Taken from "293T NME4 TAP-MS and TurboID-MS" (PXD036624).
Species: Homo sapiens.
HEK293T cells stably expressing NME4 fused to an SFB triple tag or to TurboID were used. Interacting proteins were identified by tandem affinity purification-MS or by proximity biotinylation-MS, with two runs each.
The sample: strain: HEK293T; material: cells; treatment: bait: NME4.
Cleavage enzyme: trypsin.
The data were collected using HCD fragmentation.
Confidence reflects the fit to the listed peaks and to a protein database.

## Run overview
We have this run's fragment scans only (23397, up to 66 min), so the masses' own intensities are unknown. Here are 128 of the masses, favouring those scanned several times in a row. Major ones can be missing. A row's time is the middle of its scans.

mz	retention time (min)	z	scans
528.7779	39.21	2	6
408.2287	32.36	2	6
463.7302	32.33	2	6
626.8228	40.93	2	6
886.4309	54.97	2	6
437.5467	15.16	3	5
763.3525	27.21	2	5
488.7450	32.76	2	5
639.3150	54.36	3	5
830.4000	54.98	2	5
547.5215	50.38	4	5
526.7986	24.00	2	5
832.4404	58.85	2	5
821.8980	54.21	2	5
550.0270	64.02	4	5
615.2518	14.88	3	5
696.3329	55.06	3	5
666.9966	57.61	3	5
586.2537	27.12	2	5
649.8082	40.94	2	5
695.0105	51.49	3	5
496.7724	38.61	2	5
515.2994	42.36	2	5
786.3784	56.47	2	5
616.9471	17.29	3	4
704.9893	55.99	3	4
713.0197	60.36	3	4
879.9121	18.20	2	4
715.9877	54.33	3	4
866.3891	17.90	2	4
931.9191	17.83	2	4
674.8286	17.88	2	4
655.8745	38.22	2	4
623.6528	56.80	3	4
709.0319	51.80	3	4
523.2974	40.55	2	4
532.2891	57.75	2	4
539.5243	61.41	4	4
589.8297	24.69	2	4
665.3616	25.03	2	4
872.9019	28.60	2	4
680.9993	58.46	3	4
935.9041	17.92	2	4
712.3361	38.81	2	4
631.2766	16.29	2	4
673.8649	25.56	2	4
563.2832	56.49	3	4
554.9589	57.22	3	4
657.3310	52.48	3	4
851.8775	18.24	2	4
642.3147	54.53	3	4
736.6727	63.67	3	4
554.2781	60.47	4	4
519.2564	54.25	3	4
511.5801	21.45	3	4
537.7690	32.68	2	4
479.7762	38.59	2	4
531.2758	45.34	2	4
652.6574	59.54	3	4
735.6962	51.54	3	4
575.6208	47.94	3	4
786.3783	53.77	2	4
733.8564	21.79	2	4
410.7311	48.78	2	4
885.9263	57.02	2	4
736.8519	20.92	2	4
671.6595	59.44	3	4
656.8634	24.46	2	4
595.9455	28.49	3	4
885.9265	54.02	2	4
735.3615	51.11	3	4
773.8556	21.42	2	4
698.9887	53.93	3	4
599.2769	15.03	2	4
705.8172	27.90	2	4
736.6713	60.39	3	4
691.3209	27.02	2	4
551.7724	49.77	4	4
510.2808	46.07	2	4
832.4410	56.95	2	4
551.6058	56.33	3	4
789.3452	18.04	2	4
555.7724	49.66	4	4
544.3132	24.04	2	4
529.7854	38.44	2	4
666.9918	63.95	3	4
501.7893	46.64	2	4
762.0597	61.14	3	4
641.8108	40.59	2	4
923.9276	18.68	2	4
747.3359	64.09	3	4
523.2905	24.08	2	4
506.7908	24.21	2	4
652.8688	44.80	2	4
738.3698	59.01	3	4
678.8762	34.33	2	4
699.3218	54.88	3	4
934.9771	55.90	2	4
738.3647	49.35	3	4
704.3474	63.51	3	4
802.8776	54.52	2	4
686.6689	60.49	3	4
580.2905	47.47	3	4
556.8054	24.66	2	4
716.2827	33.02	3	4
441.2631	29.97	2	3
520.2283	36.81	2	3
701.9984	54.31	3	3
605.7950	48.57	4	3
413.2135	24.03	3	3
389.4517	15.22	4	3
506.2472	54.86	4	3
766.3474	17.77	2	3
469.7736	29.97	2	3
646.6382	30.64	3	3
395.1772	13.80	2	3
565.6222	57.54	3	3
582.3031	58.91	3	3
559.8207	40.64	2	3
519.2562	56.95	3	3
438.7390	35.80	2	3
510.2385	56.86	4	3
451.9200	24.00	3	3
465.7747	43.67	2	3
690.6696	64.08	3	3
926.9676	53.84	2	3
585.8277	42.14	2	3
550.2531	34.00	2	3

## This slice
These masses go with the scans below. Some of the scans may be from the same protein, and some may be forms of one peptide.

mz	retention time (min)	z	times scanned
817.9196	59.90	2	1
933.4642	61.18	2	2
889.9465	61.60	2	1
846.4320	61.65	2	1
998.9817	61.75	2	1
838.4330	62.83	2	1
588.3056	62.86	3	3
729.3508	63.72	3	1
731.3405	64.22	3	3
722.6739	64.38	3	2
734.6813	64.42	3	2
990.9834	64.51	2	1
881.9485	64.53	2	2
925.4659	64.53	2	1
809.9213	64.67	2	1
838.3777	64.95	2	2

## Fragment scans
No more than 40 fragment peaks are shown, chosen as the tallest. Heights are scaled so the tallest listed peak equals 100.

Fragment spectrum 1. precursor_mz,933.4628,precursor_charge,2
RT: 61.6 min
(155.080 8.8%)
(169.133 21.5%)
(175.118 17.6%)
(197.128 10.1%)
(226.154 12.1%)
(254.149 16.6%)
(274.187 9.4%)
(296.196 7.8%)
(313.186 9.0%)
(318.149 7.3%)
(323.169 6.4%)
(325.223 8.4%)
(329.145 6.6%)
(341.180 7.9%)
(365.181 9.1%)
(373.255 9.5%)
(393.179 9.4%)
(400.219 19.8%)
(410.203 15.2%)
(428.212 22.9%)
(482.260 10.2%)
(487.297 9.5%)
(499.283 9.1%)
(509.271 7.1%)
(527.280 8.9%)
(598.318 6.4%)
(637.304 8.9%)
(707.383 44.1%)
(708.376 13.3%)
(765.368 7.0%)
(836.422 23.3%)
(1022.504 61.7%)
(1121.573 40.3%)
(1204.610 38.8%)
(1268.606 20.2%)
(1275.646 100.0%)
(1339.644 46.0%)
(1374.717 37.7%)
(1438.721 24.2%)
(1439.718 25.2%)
Call: SSGPVVAM(ox)VWEGYNVVR
Chance of being right: 0.99
Competing matches: none close
Fragment ions: 1275.646 -> y_11-CH4SO, 1022.504 -> y_8, 1339.644 -> y_11, 707.383 -> y_6, 1121.573 -> y_9, 1204.610 -> y_10-CH4SO, 1374.717 -> y_12-CH4SO, 1439.718 -> y_12 isotope, 1438.721 -> y_12, 836.422 -> y_7, 428.212 -> b_5, 169.133 -> PV-CO internal, 1268.606 -> y_10, 400.219 -> a_5, 175.118 -> y_1, 254.149 -> GPV internal, 410.203 -> b_5-H2O, 197.128 -> PV internal, 373.255 -> y_3, 487.297 -> y_4, 274.187 -> y_2, 499.283 -> a_6, 313.186 -> NVV internal, 527.280 -> b_6, 155.080 -> GP internal, 341.180 -> SGPV internal, 296.196 -> PVV internal, 318.149 -> VAM(ox) internal, 509.271 -> b_6-H2O, 329.145 -> b_4, 598.318 -> b_7

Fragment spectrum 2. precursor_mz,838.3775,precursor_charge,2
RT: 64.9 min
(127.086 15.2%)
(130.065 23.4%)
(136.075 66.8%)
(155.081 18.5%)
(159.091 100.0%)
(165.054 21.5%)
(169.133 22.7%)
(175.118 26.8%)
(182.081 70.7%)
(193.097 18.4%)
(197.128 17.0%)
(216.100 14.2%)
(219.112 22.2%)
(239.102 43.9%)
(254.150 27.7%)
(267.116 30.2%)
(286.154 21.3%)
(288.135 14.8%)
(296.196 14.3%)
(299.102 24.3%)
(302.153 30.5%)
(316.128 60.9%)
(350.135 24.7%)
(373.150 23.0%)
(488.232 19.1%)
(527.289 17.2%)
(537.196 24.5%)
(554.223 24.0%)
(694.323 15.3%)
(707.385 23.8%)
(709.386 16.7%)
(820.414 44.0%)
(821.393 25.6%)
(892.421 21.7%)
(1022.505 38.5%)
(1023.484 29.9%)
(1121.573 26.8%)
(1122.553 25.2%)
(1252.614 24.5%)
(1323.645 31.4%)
Call: YMSSGPVVAMVWEGY
Chance of being right: 0.90
Competing matches: none close
Fragment ions: 159.091 -> imm W, 182.081 -> y_1, 136.075 -> imm Y, 239.102 -> y_2, 302.153 -> VAM internal, 267.116 -> a_2, 254.150 -> GPV internal, 350.135 -> y_3-H2O, 554.223 -> y_4, 373.150 -> WEG internal, 892.421 -> b_9, 488.232 -> AMVW internal, 296.196 -> PVV internal

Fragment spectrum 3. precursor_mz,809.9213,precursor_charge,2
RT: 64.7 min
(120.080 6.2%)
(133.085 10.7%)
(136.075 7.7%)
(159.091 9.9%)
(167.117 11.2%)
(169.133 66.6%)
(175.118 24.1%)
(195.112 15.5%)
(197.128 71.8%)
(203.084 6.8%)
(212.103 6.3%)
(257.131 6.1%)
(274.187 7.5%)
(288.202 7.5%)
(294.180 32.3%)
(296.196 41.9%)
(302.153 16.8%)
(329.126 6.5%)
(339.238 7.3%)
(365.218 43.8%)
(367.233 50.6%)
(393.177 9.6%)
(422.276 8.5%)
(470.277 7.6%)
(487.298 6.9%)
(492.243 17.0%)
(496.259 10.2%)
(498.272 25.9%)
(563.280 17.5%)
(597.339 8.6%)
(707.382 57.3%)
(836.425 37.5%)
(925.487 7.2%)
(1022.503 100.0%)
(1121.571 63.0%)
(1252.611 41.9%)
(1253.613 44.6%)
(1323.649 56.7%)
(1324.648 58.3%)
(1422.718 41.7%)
Relative to scan 1, this peptide measures about 247.08 Da lighter. The peaks in common include that scan's y_1, y_2, y_4, y_6, y_7, y_8 and y_9.
Call: PVVAMVWEGYNVVR
Chance of being right: 0.99
Competing matches: none close
Fragment ions: 1022.503 -> y_8, 197.128 -> b_2, 169.133 -> a_2, 1121.571 -> y_9, 1324.648 -> y_11 isotope, 707.382 -> y_6, 1323.649 -> y_11, 367.233 -> b_4, 1253.613 -> y_10 isotope, 296.196 -> b_3, 1252.611 -> y_10, 1422.718 -> y_12, 836.425 -> y_7, 498.272 -> b_5, 175.118 -> y_1, 302.153 -> VAM internal, 159.091 -> imm W, 597.339 -> b_6, 136.075 -> imm Y, 470.277 -> a_5, 274.187 -> y_2, 339.238 -> a_4, 487.298 -> y_4, 203.084 -> AM internal

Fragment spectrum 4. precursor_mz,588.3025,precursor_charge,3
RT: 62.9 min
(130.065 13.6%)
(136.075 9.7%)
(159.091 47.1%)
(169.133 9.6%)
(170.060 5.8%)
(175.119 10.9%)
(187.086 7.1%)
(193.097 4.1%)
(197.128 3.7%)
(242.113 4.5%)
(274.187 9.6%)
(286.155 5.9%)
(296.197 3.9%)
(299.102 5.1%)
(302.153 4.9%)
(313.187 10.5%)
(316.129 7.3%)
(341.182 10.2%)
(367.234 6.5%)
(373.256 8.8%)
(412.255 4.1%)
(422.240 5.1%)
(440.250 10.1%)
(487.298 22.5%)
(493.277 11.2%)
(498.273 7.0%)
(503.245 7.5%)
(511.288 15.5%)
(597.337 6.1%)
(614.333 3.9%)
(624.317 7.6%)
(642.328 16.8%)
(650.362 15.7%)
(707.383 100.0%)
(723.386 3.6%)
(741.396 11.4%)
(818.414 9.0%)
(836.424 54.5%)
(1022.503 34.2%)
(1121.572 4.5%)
Compared with scan 3, the neutral mass is about 144.06 Da heavier. The peaks in common include that scan's y_1, y_2, y_4, y_6, y_7, y_8 and y_9. Moved by the same mass: that scan's b_2 to 341.182 (b_4 here), b_3 to 440.250 (b_5 here), b_4 to 511.288 (b_6 here), b_5 to 642.328 (b_7 here), b_6 to 741.396 (b_8 here).
Call: SGPVVAMVWEGYNVVR
Chance of being right: 0.99
Competing matches: none close
Fragment ions: 707.383 -> y_6, 836.424 -> y_7, 159.091 -> imm W, 1022.503 -> y_8, 487.298 -> y_4, 642.328 -> b_7, 650.362 -> y_5, 511.288 -> b_6, 741.396 -> b_8, 493.277 -> b_6-H2O, 175.119 -> y_1, 313.187 -> a_4, 341.182 -> b_4, 440.250 -> b_5, 136.075 -> imm Y, 169.133 -> PV-CO internal, 274.187 -> y_2, 818.414 -> y_7-H2O, 373.256 -> y_3, 624.317 -> b_7-H2O, 503.245 -> y_8-NH3 2+, 316.129 -> WE internal, 498.273 -> PVVAM internal, 367.234 -> PVVA internal, 286.155 -> VW internal, 422.240 -> b_5-H2O, 302.153 -> VAM internal, 1121.572 -> y_9, 242.113 -> b_3, 412.255 -> a_5, 296.197 -> PVV internal, 614.333 -> a_7, 197.128 -> PV internal, 723.386 -> b_8-H2O

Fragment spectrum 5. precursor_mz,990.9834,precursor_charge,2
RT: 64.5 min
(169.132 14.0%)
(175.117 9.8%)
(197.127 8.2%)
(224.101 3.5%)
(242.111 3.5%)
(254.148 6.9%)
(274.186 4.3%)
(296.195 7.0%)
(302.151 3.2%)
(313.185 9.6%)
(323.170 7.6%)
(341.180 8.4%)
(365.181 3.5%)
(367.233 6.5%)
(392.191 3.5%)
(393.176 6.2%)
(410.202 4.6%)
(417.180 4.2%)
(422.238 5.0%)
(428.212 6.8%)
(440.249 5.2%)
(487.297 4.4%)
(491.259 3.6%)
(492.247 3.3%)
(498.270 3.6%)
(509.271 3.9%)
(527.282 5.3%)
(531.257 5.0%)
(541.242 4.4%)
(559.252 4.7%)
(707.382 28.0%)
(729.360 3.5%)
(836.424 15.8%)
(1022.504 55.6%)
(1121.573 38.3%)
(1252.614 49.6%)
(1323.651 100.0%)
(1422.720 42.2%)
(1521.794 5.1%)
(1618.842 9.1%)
Relative to scan 4, the neutral mass is about 218.07 Da heavier. Shared peaks include scan 4's y_1, y_2, y_4, y_6, y_7, y_8 and y_9. Shifted by that mass: scan 4's b_4 to 559.252 (b_6 here), b_6 to 729.360 (b_8 here).
Call: MSSGPVVAMVWEGYNVVR
Chance of being right: 0.99
Competing matches: none close
Fragment ions: 1323.651 -> y_11, 1022.504 -> y_8, 1252.614 -> y_10, 1422.720 -> y_12, 1121.573 -> y_9, 707.382 -> y_6, 836.424 -> y_7, 169.132 -> PV-CO internal, 175.117 -> y_1, 313.185 -> NVV internal, 1618.842 -> y_14, 341.180 -> SGPV internal, 197.127 -> PV internal, 296.195 -> PVV internal, 254.148 -> GPV internal, 367.233 -> PVVA internal, 1521.794 -> y_13, 531.257 -> a_6, 559.252 -> b_6, 487.297 -> y_4, 541.242 -> b_6-H2O, 274.186 -> y_2, 498.270 -> PVVAM internal, 729.360 -> b_8, 242.111 -> SGP internal, 224.101 -> SGP-H2O internal, 302.151 -> VAM internal

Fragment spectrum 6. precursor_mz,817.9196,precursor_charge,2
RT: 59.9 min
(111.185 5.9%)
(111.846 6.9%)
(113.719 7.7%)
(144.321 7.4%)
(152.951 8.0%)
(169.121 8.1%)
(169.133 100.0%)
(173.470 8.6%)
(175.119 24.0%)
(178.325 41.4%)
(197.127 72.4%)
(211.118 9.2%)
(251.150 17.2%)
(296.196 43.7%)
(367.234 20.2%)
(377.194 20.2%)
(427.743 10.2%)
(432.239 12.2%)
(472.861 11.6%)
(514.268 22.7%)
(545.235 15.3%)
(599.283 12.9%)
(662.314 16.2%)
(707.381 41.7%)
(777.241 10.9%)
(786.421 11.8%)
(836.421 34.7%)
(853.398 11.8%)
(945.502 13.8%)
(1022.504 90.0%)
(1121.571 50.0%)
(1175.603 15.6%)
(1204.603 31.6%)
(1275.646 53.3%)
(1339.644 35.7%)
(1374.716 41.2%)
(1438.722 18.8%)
Relative to scan 3, this peptide measures about 16.00 Da heavier. The peaks in common include that scan's b_2, b_3, b_4, y_1, y_6, y_7, y_8 and y_9. Moved by the same mass: that scan's b_5 to 514.268, y_11 to 1339.644, y_12 to 1438.722.
Call: PVVAM(ox)VWEGYNVVR
Chance of being right: 0.99
Competing matches: none close
Fragment ions: 169.133 -> a_2, 1022.504 -> y_8, 197.127 -> b_2, 1275.646 -> y_11-CH4SO, 1121.571 -> y_9, 296.196 -> b_3, 707.381 -> y_6, 1374.716 -> y_12-CH4SO, 1339.644 -> y_11, 836.421 -> y_7, 1204.603 -> y_10-CH4SO, 175.119 -> y_1, 514.268 -> b_5, 367.234 -> b_4, 1438.722 -> y_12

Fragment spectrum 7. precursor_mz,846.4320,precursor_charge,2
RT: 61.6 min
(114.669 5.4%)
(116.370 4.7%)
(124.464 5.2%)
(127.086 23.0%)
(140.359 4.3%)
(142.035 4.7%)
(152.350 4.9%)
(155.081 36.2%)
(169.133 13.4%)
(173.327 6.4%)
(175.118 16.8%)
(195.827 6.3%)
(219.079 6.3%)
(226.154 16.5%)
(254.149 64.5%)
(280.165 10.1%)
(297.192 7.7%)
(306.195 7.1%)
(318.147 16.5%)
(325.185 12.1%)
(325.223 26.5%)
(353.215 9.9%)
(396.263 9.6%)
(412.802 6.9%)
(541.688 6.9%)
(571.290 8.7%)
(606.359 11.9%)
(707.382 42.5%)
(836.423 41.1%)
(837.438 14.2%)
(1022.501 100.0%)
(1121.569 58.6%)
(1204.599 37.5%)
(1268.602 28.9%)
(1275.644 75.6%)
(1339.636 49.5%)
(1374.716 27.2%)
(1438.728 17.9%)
Compared with scan 6, the neutral mass is about 57.02 Da heavier. Shared peaks include scan 6's y_1, y_6, y_7, y_8, y_9 and y_11. Moved by the same mass: that scan's b_2 to 254.149 (b_3 here), b_3 to 353.215 (b_4 here), b_5 to 571.290 (b_6 here).
Call: GPVVAM(ox)VWEGYNVVR
Chance of being right: 0.99
Competing matches: none close
Fragment ions: 1022.501 -> y_8, 1275.644 -> y_11-CH4SO, 254.149 -> b_3, 1121.569 -> y_9, 1339.636 -> y_11, 707.382 -> y_6, 836.423 -> y_7, 1204.599 -> y_10-CH4SO, 155.081 -> b_2, 1268.602 -> y_10, 1374.716 -> y_12-CH4SO, 325.223 -> a_4, 127.086 -> a_2, 175.118 -> y_1, 226.154 -> a_3, 318.147 -> VAM(ox) internal, 606.359 -> b_7-CH4SO, 353.215 -> b_4, 571.290 -> b_6, 219.079 -> AM(ox) internal

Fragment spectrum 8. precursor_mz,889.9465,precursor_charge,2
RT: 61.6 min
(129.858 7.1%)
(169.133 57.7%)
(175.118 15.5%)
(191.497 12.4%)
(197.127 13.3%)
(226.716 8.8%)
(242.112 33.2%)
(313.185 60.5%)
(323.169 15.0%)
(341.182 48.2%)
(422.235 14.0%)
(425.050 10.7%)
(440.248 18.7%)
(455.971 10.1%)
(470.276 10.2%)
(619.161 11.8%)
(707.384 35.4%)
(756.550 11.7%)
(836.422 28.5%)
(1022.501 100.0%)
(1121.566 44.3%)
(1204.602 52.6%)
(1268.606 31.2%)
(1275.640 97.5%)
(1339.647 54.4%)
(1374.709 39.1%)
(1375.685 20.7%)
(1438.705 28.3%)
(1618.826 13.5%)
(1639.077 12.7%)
Relative to scan 4, the neutral mass is about 15.99 Da heavier. The peaks in common include scan 4's b_3, b_4, b_5, y_1, y_6, y_7, y_8 and y_9.
Call: SGPVVAM(ox)VWEGYNVVR
Chance of being right: 0.99
Competing matches: none close
Fragment ions: 1022.501 -> y_8, 1275.640 -> y_11-CH4SO, 313.185 -> a_4, 169.133 -> PV-CO internal, 1339.647 -> y_11, 1204.602 -> y_10-CH4SO, 341.182 -> b_4, 1121.566 -> y_9, 1374.709 -> y_12-CH4SO, 707.384 -> y_6, 242.112 -> b_3, 1268.606 -> y_10, 836.422 -> y_7, 1438.705 -> y_12, 440.248 -> b_5, 175.118 -> y_1, 323.169 -> b_4-H2O, 422.235 -> b_5-H2O, 197.127 -> PV internal, 470.276 -> y_4-NH3

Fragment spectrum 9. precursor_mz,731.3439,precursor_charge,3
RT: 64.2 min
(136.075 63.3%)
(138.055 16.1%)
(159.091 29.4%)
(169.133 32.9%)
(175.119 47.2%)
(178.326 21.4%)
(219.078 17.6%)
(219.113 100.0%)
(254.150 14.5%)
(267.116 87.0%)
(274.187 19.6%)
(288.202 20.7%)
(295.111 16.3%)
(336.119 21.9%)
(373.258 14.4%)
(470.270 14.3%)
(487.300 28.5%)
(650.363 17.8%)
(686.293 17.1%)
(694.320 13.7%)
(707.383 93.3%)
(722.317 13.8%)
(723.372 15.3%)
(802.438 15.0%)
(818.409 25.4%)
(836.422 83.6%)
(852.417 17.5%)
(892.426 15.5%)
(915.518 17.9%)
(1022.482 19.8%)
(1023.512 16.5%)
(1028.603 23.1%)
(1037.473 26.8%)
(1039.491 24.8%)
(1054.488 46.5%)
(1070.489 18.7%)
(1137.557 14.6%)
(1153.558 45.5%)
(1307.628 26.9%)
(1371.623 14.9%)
Compared with scan 1, the neutral mass is about 326.10 Da heavier. Recurring here: scan 1's y_1, y_2, y_3, y_4, y_6 and y_7.
Call: YMSSGPVVAM(ox)VW(diox)EGYNVVR
Chance of being right: 0.90
Competing matches: none close
Fragment ions: 707.383 -> y_6, 267.116 -> a_2, 836.422 -> y_7, 136.075 -> imm Y, 175.119 -> y_1, 1054.488 -> y_8, 1153.558 -> y_9, 159.091 -> imm W, 487.300 -> y_4, 1307.628 -> y_11-CH4SO, 1037.473 -> y_8-NH3, 818.409 -> y_7-H2O, 274.187 -> y_2, 650.363 -> y_5, 219.078 -> MS internal, 295.111 -> b_2, 892.426 -> b_9, 1371.623 -> y_11, 254.150 -> GPV internal, 373.258 -> y_3, 470.270 -> y_4-NH3, 722.317 -> b_7, 694.320 -> a_7

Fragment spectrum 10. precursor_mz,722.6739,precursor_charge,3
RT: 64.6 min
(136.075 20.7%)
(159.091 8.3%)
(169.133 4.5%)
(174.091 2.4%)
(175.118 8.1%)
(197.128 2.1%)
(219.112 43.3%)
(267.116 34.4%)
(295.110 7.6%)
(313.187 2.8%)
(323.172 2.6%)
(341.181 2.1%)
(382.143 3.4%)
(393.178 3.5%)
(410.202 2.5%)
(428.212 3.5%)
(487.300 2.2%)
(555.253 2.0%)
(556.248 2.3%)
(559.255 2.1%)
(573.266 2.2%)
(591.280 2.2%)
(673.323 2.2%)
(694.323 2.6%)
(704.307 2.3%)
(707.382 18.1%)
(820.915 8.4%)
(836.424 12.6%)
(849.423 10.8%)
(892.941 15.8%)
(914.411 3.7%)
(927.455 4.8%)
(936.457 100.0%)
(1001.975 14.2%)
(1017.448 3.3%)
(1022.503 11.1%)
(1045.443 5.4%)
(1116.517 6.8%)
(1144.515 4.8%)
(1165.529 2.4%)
Call: no reliable match

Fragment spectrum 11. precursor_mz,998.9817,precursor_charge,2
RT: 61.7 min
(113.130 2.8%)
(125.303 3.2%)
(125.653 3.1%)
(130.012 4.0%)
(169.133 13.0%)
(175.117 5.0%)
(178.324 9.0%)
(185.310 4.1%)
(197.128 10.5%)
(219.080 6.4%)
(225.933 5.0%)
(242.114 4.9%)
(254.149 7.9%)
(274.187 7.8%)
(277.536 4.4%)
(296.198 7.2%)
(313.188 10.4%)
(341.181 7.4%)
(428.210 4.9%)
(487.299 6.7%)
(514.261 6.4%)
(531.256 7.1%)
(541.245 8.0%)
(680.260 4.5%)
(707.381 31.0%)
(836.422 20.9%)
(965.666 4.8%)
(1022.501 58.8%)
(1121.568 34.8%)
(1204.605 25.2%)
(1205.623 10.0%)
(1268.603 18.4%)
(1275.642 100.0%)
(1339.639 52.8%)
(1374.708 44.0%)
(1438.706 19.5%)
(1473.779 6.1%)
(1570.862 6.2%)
Against scan 5, this peptide measures about 16.00 Da heavier. The peaks in common include that scan's y_1, y_2, y_4, y_6, y_7, y_8 and y_9. Moved by the same mass: scan 5's y_10 to 1268.603, y_11 to 1339.639, y_12 to 1438.706.
Call: MSSGPVVAM(ox)VWEGYNVVR
Chance of being right: 0.99
Competing matches: none close
Fragment ions: 1275.642 -> y_11-CH4SO, 1022.501 -> y_8, 1339.639 -> y_11, 1374.708 -> y_12-CH4SO, 1121.568 -> y_9, 707.381 -> y_6, 1204.605 -> y_10-CH4SO, 836.422 -> y_7, 1438.706 -> y_12, 1268.603 -> y_10, 169.133 -> PV-CO internal, 197.128 -> PV internal, 313.188 -> NVV internal, 541.245 -> b_6-H2O, 254.149 -> GPV internal, 274.187 -> y_2, 341.181 -> SGPV internal, 296.198 -> PVV internal, 487.299 -> y_4, 219.080 -> b_2, 1473.779 -> y_13-CH4SO, 175.117 -> y_1, 242.114 -> SGP internal

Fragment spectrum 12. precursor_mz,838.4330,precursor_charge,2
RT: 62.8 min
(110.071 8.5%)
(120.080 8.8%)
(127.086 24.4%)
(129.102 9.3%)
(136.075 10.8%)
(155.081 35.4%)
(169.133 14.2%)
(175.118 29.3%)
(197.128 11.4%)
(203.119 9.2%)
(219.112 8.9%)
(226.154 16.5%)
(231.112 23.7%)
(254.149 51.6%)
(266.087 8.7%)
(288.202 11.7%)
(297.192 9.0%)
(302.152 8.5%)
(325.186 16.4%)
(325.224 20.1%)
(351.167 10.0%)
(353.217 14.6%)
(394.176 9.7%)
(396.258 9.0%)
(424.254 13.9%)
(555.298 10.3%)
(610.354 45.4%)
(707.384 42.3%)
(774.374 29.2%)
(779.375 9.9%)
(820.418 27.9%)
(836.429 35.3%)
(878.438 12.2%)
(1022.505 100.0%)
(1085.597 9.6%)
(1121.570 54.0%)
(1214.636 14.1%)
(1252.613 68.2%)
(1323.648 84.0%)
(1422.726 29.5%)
Compared with scan 7, the neutral mass is about 16.00 Da lighter. Shared peaks include that scan's b_2, b_3, b_4, y_1, y_6, y_7, y_8 and y_9. Moved by the same mass: scan 7's b_6 to 555.298, y_10 to 1252.613, y_11 to 1323.648.
Call: GPVVAMVWEGYNVVR
Chance of being right: 0.99
Competing matches: none close
Fragment ions: 1022.505 -> y_8, 1323.648 -> y_11, 1252.613 -> y_10, 1121.570 -> y_9, 254.149 -> b_3, 707.384 -> y_6, 155.081 -> b_2, 836.429 -> y_7, 1422.726 -> y_12, 175.118 -> y_1, 127.086 -> a_2, 325.224 -> a_4, 226.154 -> a_3, 353.217 -> b_4, 169.133 -> PV-CO internal, 424.254 -> b_5, 197.128 -> PV internal, 136.075 -> imm Y, 555.298 -> b_6, 396.258 -> a_5, 302.152 -> VAM internal

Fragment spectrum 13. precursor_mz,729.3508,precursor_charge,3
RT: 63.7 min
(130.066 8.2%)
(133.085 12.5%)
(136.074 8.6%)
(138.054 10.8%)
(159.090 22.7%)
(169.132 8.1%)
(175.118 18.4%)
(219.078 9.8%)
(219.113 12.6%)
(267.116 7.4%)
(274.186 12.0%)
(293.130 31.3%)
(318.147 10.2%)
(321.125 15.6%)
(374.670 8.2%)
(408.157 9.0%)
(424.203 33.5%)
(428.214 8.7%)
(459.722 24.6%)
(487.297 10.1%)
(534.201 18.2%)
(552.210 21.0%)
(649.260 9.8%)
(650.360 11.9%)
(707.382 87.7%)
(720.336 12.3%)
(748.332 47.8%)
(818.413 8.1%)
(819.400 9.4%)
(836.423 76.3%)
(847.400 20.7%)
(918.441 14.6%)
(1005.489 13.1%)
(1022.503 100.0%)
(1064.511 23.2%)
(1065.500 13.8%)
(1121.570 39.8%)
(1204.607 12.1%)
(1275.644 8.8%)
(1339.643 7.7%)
Relative to scan 9, the neutral mass is about 5.98 Da lighter. Recurring here: scan 9's y_1, y_2, y_4, y_5, y_6 and y_7.
Call: (+26)-YMSSGPVVAM(ox)VWEGYNVVR
Chance of being right: 0.80
Competing matches: none close
Fragment ions: 1022.503 -> y_8, 707.382 -> y_6, 836.423 -> y_7, 748.332 -> b_7, 1121.570 -> y_9, 293.130 -> a_2, 159.090 -> imm W, 552.210 -> b_5, 847.400 -> b_8, 175.118 -> y_1, 534.201 -> b_5-H2O, 321.125 -> b_2, 918.441 -> b_9, 720.336 -> a_7, 1204.607 -> y_10-CH4SO, 274.186 -> y_2, 650.360 -> y_5, 318.147 -> VAM(ox) internal, 487.297 -> y_4, 219.078 -> MS internal, 649.260 -> b_6, 819.400 -> y_7-NH3, 408.157 -> b_3, 1275.644 -> y_11-CH4SO, 136.074 -> imm Y, 818.413 -> y_7-H2O, 1339.643 -> y_11

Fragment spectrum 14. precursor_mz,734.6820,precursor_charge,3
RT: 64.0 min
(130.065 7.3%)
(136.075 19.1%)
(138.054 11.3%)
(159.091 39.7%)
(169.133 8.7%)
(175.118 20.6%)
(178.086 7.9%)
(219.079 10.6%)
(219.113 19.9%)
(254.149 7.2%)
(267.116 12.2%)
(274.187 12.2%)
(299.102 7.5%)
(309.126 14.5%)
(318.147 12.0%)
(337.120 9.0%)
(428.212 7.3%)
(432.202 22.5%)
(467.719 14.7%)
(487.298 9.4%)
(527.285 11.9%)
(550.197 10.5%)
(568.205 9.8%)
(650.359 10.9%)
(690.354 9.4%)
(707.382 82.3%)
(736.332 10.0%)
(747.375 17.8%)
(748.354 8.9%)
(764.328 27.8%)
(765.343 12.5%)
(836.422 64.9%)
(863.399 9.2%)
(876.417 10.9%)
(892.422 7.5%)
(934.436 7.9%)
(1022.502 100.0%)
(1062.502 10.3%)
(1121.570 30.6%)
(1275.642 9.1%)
Relative to scan 9, the neutral mass is about 10.01 Da heavier. Shared peaks include scan 9's y_1, y_2, y_4, y_5, y_6 and y_7.
Call: (ac)-YMSSGPVVAM(ox)VWEGYNVVR
Chance of being right: 0.75
Competing matches: none close
Fragment ions: 1022.502 -> y_8, 707.382 -> y_6, 836.422 -> y_7, 159.091 -> imm W, 1121.570 -> y_9, 764.328 -> b_7, 175.118 -> y_1, 136.075 -> imm Y, 309.126 -> a_2, 274.187 -> y_2, 318.147 -> VAM(ox) internal, 650.359 -> y_5, 219.079 -> MS internal, 550.197 -> b_5-H2O, 736.332 -> a_7, 568.205 -> b_5, 487.298 -> y_4, 690.354 -> y_6-NH3, 863.399 -> b_8, 1275.642 -> y_11-CH4SO, 337.120 -> b_2, 934.436 -> b_9, 178.086 -> a_1, 254.149 -> GPV internal

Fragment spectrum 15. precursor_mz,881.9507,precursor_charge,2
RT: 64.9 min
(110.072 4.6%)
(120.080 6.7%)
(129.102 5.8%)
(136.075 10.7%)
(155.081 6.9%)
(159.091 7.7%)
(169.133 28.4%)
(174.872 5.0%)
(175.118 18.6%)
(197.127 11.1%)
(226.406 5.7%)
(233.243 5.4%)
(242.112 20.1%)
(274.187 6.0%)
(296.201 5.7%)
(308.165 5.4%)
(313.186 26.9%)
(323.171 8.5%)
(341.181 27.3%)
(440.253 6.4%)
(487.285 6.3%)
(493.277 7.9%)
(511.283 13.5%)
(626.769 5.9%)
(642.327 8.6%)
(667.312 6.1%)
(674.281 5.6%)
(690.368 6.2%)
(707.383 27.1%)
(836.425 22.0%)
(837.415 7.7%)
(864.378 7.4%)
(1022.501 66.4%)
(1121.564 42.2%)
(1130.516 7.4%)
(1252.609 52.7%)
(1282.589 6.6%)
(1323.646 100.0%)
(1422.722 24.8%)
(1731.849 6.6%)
The same neutral mass as scan 4, in a different charge state, but 2 min later. Recurring here: that scan's b_6, b_7, y_1, y_2, y_6, y_7, y_8 and y_9.
Call: SGPVVAMVWEGYNVVR
Chance of being right: 0.99
Competing matches: none close
Fragment ions: 1323.646 -> y_11, 1022.501 -> y_8, 1252.609 -> y_10, 1121.564 -> y_9, 169.133 -> PV-CO internal, 341.181 -> b_4, 707.383 -> y_6, 313.186 -> a_4, 1422.722 -> y_12, 836.425 -> y_7, 242.112 -> b_3, 175.118 -> y_1, 511.283 -> b_6, 197.127 -> PV internal, 136.075 -> imm Y, 642.327 -> b_7, 323.171 -> b_4-H2O, 493.277 -> b_6-H2O, 159.091 -> imm W, 155.081 -> GP internal, 440.253 -> b_5, 274.187 -> y_2

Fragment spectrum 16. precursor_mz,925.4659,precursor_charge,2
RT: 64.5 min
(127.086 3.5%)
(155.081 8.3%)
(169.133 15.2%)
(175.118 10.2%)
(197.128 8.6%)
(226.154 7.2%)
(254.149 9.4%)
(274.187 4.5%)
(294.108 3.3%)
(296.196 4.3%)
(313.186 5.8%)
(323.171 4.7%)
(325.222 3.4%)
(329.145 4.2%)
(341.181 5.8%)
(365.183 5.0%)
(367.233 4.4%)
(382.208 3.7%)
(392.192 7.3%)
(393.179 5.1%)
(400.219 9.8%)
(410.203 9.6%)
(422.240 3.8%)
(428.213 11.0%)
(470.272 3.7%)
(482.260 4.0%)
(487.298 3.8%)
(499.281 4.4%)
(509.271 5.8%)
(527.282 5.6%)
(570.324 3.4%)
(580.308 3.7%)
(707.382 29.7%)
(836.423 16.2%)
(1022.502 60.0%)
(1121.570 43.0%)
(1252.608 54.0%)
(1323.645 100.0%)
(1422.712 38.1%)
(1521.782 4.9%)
Compared with scan 1, the neutral mass is about 15.99 Da lighter. The peaks in common include scan 1's b_6, y_1, y_2, y_4, y_6, y_7, y_8 and y_9. Moved by the same mass: that scan's y_10 to 1252.608, y_11 to 1323.645, y_12 to 1422.712.
Call: SSGPVVAMVWEGYNVVR
Chance of being right: 0.99
Competing matches: none close
Fragment ions: 1323.645 -> y_11, 1022.502 -> y_8, 1252.608 -> y_10, 1121.570 -> y_9, 1422.712 -> y_12, 707.382 -> y_6, 836.423 -> y_7, 169.133 -> PV-CO internal, 428.213 -> b_5, 175.118 -> y_1, 400.219 -> a_5, 410.203 -> b_5-H2O, 254.149 -> GPV internal, 197.128 -> PV internal, 155.081 -> GP internal, 313.186 -> NVV internal, 341.181 -> SGPV internal, 509.271 -> b_6-H2O, 527.282 -> b_6, 1521.782 -> y_13, 274.187 -> y_2, 367.233 -> PVVA internal, 296.196 -> PVV internal, 329.145 -> b_4, 487.298 -> y_4, 580.308 -> b_7-H2O, 470.272 -> y_4-NH3, 127.086 -> GP-CO internal

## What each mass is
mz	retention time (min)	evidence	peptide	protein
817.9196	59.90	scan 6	PVVAM(ox)VWEGYNVVR	NME4
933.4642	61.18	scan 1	SSGPVVAM(ox)VWEGYNVVR	NME4
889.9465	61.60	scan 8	SGPVVAM(ox)VWEGYNVVR	NME4
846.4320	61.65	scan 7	GPVVAM(ox)VWEGYNVVR	NME4
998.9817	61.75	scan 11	MSSGPVVAM(ox)VWEGYNVVR	NME4
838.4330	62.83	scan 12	GPVVAMVWEGYNVVR	NME4
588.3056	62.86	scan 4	SGPVVAMVWEGYNVVR	NME4
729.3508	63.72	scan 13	(+26)-YMSSGPVVAM(ox)VWEGYNVVR (uncertain)	NME4, if the peptide is right
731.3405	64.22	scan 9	YMSSGPVVAM(ox)VW(diox)EGYNVVR	NME4
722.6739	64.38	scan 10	not assigned	-
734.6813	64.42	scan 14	(ac)-YMSSGPVVAM(ox)VWEGYNVVR (uncertain)	NME4, if the peptide is right
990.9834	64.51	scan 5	MSSGPVVAMVWEGYNVVR	NME4
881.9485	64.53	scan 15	SGPVVAMVWEGYNVVR	NME4
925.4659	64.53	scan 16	SSGPVVAMVWEGYNVVR	NME4
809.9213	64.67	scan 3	PVVAMVWEGYNVVR	NME4
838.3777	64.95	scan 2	YMSSGPVVAMVWEGY	NME4

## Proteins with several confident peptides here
- Scans 1, 2, 3, 4, 5, 6, 7, 8, 9, 11, 12, 15 and 16: 7 peptides of Nucleoside diphosphate kinase, mitochondrial (NME4, O00746). These scans cover residues 100-118 of its 187 residues. Scans 13 and 14 may belong here too.